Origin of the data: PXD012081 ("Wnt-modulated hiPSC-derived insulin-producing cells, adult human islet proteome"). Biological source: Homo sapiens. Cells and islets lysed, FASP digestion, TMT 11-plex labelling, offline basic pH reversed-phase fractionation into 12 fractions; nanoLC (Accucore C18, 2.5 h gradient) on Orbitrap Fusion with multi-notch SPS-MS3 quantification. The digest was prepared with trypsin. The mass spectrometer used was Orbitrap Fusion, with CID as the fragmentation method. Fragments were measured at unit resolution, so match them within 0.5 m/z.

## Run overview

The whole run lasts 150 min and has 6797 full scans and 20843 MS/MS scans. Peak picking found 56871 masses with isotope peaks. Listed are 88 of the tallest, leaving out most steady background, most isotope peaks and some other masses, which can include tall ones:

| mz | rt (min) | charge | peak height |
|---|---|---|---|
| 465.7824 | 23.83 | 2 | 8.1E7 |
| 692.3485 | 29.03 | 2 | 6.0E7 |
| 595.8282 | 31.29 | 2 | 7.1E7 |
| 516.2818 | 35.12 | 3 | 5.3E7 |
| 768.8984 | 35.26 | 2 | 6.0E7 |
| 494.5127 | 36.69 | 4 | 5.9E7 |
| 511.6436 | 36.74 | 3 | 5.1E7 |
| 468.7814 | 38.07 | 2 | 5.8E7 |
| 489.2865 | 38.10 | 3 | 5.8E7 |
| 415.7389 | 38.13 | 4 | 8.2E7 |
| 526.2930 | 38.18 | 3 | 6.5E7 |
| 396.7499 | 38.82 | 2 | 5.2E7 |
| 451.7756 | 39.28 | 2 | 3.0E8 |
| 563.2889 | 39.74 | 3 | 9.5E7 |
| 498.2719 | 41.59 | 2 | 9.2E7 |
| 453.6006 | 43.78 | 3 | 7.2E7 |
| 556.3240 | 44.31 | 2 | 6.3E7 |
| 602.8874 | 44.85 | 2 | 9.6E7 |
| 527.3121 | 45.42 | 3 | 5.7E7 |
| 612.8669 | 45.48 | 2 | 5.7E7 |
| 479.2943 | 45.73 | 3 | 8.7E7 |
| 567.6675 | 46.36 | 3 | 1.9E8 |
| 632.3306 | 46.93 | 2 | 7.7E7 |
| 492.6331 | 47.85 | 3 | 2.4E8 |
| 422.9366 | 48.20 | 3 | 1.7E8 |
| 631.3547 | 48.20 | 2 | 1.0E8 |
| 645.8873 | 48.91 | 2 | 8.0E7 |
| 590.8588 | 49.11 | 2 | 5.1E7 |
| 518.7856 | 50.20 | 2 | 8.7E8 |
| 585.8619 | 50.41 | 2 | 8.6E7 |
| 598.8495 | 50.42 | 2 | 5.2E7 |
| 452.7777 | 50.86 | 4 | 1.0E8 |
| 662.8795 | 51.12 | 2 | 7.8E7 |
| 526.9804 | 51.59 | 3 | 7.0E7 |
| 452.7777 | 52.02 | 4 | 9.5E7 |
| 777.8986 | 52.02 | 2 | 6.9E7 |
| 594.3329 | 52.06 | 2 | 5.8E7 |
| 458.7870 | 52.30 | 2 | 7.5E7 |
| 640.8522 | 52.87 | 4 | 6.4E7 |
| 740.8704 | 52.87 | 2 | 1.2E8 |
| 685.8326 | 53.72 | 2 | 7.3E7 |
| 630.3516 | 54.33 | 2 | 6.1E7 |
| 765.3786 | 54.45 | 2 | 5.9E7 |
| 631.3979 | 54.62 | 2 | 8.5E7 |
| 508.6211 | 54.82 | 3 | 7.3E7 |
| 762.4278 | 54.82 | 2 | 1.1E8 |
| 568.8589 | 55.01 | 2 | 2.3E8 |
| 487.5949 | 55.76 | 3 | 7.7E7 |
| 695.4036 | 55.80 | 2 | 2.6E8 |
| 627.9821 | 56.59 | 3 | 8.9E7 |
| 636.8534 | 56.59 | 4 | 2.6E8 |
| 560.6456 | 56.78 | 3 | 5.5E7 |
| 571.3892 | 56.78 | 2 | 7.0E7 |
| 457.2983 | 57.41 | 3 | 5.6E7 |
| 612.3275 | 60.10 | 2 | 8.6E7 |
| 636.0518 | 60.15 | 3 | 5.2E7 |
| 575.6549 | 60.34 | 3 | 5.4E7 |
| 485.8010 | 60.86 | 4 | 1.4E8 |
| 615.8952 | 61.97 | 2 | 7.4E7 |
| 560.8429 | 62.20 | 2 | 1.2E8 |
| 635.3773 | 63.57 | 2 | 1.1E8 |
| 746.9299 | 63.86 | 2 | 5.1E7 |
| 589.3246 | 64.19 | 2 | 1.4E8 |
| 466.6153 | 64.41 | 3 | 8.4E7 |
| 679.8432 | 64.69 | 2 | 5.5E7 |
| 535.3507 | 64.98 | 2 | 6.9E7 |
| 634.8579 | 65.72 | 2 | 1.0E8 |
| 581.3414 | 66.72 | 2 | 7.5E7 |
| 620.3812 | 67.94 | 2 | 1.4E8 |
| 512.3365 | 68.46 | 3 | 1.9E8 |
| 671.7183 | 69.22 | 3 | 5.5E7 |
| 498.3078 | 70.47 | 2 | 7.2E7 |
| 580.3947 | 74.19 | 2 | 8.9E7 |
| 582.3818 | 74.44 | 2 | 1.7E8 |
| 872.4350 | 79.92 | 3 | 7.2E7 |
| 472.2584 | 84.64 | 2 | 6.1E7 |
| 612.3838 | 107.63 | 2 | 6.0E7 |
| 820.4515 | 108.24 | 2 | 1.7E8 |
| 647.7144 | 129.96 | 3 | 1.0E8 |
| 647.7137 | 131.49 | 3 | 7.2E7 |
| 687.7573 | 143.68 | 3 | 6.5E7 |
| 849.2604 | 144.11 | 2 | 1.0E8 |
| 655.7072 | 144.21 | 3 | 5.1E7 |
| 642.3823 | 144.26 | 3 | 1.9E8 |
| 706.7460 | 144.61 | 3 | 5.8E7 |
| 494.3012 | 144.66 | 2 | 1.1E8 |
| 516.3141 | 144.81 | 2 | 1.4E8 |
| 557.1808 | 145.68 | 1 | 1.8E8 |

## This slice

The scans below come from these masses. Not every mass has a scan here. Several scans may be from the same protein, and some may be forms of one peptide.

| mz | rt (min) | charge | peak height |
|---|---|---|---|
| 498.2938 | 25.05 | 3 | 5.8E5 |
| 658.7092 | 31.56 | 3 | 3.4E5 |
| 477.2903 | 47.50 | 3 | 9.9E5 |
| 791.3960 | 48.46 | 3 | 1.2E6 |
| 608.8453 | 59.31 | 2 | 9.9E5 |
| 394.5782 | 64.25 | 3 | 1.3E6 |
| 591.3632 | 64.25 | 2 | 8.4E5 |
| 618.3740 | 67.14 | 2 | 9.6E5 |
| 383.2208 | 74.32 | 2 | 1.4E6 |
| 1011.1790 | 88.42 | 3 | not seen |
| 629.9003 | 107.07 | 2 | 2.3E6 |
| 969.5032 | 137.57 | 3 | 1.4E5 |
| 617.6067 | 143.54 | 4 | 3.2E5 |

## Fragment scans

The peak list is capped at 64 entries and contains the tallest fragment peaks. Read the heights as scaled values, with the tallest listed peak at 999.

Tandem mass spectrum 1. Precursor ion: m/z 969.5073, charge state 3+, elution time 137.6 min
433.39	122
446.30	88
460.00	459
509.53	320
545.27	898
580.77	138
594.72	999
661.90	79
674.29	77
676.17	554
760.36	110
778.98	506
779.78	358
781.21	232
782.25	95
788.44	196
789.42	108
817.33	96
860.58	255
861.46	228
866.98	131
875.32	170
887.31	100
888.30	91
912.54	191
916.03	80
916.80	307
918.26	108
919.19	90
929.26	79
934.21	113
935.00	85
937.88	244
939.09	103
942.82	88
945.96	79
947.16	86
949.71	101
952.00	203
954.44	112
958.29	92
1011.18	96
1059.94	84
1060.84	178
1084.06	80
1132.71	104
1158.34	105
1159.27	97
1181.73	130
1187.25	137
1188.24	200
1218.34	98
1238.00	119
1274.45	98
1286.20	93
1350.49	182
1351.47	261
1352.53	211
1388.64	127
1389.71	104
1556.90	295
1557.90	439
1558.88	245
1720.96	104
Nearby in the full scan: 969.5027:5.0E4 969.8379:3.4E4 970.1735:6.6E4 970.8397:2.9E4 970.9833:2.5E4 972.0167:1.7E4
Call: (tmt)-YESGDHVAVYPAN(deam)DSALVNQLGK(tmt)
Confidence: 0.80
Protein: NADPH--cytochrome P450 reductase (POR, P16435), if the peptide is right
Fragment matches:
ion	m/z
y2	433.39
b6 2+	460.00
b7 2+	509.53
b9 2+	594.72
y4	674.29
b10 2+	676.17
b12 2+	760.36
y13 2+	778.98
b5	781.21
b5 13C	782.25
y5	788.44
y5 13C	789.42
b13 2+	817.33
y14 2+	860.58
b14 2+	875.32
y6	887.31
b6 or b15 2+	918.26
y16 2+	945.96
b18 2+	1059.94
b21 2+	1238.00
b10	1350.49
y11	1388.64
y11 13C	1389.71
y13	1556.90

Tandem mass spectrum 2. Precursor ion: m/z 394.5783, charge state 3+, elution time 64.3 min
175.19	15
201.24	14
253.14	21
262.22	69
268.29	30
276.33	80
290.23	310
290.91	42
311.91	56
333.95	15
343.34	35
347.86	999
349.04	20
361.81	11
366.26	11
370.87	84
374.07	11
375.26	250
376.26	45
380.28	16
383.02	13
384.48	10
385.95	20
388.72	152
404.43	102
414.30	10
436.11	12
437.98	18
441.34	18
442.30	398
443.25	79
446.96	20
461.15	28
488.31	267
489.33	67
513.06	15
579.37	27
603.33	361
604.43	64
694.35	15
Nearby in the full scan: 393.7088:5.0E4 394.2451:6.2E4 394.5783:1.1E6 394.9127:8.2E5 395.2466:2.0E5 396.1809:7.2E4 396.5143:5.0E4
Call: (tmt)-IVHDLISR
Confidence: 0.99
Protein: MMS19 nucleotide excision repair protein homolog (MMS19, Q96T76)
Fragment matches:
ion	m/z
y2	262.22
b3 2+	290.23
b1	343.34
b4 2+	347.86
y6 2+	370.87
y3	375.26
y3 13C	376.26
p-H2O 3+	388.72
b5 2+	404.43
b2	442.30
b2 13C	443.25
y4	488.31
y4 13C	489.33
b3	579.37
y5	603.33
y5 13C	604.43

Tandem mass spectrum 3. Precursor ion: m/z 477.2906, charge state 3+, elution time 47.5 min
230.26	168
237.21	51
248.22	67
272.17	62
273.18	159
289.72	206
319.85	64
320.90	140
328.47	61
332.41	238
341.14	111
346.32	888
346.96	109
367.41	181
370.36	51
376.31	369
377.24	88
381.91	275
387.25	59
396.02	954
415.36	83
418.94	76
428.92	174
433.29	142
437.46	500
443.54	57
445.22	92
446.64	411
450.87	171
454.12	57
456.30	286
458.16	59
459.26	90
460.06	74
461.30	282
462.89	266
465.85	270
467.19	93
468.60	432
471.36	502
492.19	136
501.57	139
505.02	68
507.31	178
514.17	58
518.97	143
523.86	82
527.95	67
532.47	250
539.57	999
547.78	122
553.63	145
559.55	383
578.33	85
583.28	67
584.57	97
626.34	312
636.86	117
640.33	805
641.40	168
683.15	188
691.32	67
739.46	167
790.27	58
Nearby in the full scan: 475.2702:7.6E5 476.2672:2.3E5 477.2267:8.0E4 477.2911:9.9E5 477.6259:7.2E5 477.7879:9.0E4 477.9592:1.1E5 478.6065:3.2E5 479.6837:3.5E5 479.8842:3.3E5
Call: (tmt)-HPNIVTYK(tmt)
Confidence: 0.99
Protein: Serine/threonine-protein kinase Nek4 (NEK4, P51957)
Fragment matches:
ion	m/z
b3 2+	289.72
y3 2+	320.90
b4 2+	346.32
b1	367.41
y4 2+	370.36
y1	376.31
y1 13C	377.24
b5 2+	396.02
b6-H2O 2+	437.46
b6 2+	446.64
p-H2O 3+	471.36
b7 2+	527.95
y7 2+	532.47
y2	539.57
b3	578.33
y3	640.33
y3 13C	641.40
b4	691.32
y4	739.46

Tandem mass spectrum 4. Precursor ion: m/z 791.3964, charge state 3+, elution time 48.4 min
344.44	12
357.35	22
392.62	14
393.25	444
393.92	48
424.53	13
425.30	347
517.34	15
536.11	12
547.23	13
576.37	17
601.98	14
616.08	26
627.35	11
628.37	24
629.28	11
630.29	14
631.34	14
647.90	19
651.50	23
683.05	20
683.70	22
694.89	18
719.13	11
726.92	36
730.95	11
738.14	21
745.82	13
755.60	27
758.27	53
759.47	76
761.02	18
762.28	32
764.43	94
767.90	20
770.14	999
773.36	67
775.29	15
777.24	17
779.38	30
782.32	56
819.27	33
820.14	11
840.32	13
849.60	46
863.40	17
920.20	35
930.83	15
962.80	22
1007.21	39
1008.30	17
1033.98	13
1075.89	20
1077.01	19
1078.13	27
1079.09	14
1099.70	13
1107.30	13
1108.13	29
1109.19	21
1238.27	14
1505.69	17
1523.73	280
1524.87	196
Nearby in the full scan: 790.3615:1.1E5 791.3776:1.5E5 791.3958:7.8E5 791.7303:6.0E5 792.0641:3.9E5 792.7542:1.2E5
Call: (tmt)-K(tmt)M(ox)DPSTC(cam)ASTGSVQWSR
Confidence: 0.99
Protein: Disintegrin and metalloproteinase domain-containing protein 10 (ADAM10, O14672)
Fragment matches:
ion	m/z
b3 2+	425.30
b9 2+	726.92
y7	819.27
y7 13C	820.14
y8	920.20
b14 2+	962.80
y9	1007.21
y9 13C	1008.30
y14	1523.73
y14 13C	1524.87

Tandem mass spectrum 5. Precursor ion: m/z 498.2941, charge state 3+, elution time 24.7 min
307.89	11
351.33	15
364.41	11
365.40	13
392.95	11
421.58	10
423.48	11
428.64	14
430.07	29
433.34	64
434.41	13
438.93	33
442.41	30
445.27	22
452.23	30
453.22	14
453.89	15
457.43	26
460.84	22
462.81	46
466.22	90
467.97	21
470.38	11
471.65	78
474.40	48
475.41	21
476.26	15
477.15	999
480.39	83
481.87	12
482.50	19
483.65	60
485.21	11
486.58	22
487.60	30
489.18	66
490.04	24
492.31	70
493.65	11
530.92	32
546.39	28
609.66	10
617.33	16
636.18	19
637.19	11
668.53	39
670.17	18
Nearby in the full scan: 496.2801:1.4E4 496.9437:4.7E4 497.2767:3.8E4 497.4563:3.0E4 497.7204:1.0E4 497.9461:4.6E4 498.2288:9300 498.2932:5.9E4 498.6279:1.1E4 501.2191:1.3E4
Call: (tmt)-RAASNM(ox)ALGK(tmt)
Confidence: 0.98
Protein: Serine/threonine-protein phosphatase 5 (PPP5C, P53041)
Fragment matches:
ion	m/z
y2	433.34
y2 13C	434.41
b6 2+	438.93
b2	457.43
b7-NH3 2+	466.22
b8 2+	530.92
y3	546.39

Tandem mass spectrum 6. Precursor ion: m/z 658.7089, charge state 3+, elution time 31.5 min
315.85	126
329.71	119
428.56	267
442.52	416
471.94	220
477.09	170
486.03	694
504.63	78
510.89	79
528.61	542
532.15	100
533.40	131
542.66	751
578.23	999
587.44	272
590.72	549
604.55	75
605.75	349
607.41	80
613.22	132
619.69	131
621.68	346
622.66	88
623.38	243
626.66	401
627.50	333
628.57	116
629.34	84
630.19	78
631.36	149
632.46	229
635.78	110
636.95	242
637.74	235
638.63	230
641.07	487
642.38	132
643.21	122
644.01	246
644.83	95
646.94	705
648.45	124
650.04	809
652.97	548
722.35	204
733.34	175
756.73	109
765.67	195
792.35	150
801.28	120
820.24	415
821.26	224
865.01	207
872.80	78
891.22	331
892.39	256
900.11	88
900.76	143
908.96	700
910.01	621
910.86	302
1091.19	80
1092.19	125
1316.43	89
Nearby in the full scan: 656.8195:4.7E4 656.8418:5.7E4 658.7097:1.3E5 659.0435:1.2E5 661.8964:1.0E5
Call: (tmt)-K(tmt)APQSLASSNSAQAR
Confidence: 0.99
Protein: Neuronal migration protein doublecortin (DCX, O43602)
Fragment matches:
ion	m/z
b2 2+	329.71
b4 2+	442.52
b5 2+	486.03
y5	532.15
b6 2+	542.66
b7 2+	578.23
b1	587.44
b8 2+	621.68
p-H2O 3+	652.97
b10 2+	722.35
y7	733.34
b11 2+	765.67
b12 2+	801.28
y8	820.24
y8 13C	821.26
b13 2+	865.01
y9	891.22
b14 2+	900.76
y13	1316.43

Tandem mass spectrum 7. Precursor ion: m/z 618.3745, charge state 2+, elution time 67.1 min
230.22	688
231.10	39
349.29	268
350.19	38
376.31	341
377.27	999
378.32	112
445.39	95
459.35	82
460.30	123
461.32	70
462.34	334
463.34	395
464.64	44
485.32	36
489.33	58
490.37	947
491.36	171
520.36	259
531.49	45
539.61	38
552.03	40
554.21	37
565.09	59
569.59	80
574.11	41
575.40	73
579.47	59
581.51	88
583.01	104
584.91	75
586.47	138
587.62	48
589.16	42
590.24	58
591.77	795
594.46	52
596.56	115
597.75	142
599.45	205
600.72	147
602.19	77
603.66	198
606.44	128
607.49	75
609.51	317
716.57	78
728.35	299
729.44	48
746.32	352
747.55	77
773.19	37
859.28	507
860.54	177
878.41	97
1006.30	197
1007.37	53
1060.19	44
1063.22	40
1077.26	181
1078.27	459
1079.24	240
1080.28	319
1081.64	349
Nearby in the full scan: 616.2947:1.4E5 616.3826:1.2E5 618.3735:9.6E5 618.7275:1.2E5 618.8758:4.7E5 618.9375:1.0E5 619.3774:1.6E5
Call: (tmt)-FLEPGSK(tmt)
Confidence: 0.90
Protein: Glutathione S-transferase A4 (GSTA4, O15217)
Fragment matches:
ion	m/z
a1	349.29
y1	376.31
b1	377.27
b1 13C	378.32
y2-H2O	445.39
a2	462.34
y2	463.34
b2	490.37
b2 13C	491.36
y3	520.36
y4-H2O	599.45
p-H2O 2+	609.51
b4	716.57
y5-H2O	728.35
y5	746.32
b6	860.54

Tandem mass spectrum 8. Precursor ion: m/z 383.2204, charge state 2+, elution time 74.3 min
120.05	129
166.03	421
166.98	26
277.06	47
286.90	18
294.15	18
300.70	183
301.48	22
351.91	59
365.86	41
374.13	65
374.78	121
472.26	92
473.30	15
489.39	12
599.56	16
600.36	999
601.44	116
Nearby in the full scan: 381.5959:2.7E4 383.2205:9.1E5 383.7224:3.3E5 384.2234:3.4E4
Call: unassigned

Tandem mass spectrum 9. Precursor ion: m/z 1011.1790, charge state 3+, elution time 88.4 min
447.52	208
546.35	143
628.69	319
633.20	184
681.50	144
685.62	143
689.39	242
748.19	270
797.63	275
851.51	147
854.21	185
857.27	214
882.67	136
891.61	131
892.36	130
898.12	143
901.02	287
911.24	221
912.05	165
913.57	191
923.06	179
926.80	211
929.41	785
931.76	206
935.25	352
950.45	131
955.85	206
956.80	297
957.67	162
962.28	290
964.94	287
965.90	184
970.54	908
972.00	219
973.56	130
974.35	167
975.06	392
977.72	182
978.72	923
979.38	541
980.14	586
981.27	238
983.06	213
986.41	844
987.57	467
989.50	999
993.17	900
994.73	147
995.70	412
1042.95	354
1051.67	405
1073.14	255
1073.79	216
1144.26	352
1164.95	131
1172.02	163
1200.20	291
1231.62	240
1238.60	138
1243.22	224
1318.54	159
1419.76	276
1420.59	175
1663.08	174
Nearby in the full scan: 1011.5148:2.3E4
Call: (tmt)-EC(cam)VAPHM(ox)ADIGSVTSSASGPAQSVAK(tmt)
Confidence: 0.99
Protein: RRP12-like protein (RRP12, Q5JTH9)
Fragment matches:
ion	m/z
y3	546.35
b9 2+	628.69
y4	633.20
b4	689.39
b14 2+	857.27
b15 2+	901.02
y7	929.41
b16-H2O 2+	935.25
b17 2+	980.14
y8	986.41
y8 13C	987.57
b19-H2O 2+	1042.95
b19 2+	1051.67
y10	1144.26
y22 2+	1172.02
b22 2+	1200.20
y11	1231.62
y12	1318.54
y13	1419.76
y13 13C	1420.59

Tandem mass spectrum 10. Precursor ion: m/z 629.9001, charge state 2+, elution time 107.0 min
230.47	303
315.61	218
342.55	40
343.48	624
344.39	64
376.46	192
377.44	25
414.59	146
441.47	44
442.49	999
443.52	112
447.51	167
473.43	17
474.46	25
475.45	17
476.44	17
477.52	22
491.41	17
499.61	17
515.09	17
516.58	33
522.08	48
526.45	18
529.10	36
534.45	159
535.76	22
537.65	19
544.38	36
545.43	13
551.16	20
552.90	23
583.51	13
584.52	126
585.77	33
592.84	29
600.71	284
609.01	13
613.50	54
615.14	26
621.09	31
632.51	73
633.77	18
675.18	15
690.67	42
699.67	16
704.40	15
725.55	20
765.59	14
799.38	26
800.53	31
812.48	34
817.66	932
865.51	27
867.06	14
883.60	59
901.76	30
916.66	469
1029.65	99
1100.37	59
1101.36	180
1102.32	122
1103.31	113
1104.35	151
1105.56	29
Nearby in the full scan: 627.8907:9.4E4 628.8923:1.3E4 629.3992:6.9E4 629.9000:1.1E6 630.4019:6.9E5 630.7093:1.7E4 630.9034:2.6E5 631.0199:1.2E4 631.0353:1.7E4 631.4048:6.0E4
Call: (tmt)-LVWPSAK(tmt)
Confidence: 0.90
Protein: MMS19 nucleotide excision repair protein homolog (MMS19, Q96T76)
Fragment matches:
ion	m/z
b1	343.48
y1	376.46
y1 13C	377.44
a2	414.59
b2	442.49
b2 13C	443.52
y2	447.51
y3-H2O	516.58
y3	534.45
y4-H2O	613.50
p-H2O 2+	621.09
b4	725.55
y5-NH3	800.53
y5	817.66
b6	883.60
y6	916.66

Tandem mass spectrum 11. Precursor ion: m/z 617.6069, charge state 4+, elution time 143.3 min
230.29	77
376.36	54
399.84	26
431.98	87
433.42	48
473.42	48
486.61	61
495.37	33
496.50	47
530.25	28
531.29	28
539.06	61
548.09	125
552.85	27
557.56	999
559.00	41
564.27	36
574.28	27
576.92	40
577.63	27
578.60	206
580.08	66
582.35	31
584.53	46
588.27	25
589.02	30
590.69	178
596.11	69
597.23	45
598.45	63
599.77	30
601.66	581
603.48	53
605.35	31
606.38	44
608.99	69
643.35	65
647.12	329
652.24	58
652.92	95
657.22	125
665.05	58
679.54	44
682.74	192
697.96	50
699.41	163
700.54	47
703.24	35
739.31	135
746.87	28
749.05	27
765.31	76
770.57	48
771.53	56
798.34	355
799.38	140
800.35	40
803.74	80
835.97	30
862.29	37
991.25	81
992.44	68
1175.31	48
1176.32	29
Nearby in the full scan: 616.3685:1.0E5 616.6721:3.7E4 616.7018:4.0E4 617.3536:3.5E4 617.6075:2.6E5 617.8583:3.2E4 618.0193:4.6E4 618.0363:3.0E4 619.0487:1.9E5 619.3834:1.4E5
Call: (tmt)-LAGLDYELAHK(tmt)PGLVAGER
Confidence: 0.99
Protein: Signal peptide, CUB and EGF-like domain-containing protein 3 (SCUBE3, Q8IX30)
Fragment matches:
ion	m/z
y4	431.98
y5	531.29
b11 3+	557.56
y9 2+	578.60
b9 2+	588.27
y14 3+	590.69
y10 2+	647.12
b10 2+	657.22
y11 2+	682.74
b5	699.41
b5 13C	700.54
y12 2+	739.31
y8	798.34
y8 13C	799.38
b6	862.29
b7	991.25

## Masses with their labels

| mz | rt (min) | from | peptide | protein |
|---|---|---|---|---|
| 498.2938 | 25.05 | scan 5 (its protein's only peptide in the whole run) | (tmt)-RAASNM(ox)ALGK(tmt) | PPP5C (rests on one peptide) |
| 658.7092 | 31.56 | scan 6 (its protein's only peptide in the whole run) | (tmt)-K(tmt)APQSLASSNSAQAR | DCX (rests on one peptide) |
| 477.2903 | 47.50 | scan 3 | (tmt)-HPNIVTYK(tmt) | NEK4 |
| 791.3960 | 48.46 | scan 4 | (tmt)-K(tmt)M(ox)DPSTC(cam)ASTGSVQWSR | ADAM10 |
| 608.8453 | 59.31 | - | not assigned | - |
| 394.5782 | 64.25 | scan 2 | (tmt)-IVHDLISR | MMS19 |
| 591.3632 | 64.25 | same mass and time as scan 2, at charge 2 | (tmt)-IVHDLISR | MMS19 |
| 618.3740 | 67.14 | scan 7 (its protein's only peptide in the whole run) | (tmt)-FLEPGSK(tmt) | GSTA4 (rests on one peptide) |
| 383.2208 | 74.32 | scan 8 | not assigned | - |
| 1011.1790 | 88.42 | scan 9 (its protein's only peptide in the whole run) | (tmt)-EC(cam)VAPHM(ox)ADIGSVTSSASGPAQSVAK(tmt) | RRP12 (rests on one peptide) |
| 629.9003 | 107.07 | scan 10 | (tmt)-LVWPSAK(tmt) | MMS19 |
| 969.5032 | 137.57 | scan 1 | (tmt)-YESGDHVAVYPAN(deam)DSALVNQLGK(tmt) (uncertain) | POR, if the peptide is right |
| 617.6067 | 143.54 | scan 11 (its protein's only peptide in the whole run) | (tmt)-LAGLDYELAHK(tmt)PGLVAGER | SCUBE3 (rests on one peptide) |

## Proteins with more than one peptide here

- Scans 2 and 10: 2 peptides of MMS19 nucleotide excision repair protein homolog (MMS19, Q96T76). These scans cover residues 196-203 and 367-373 of its 1030 residues.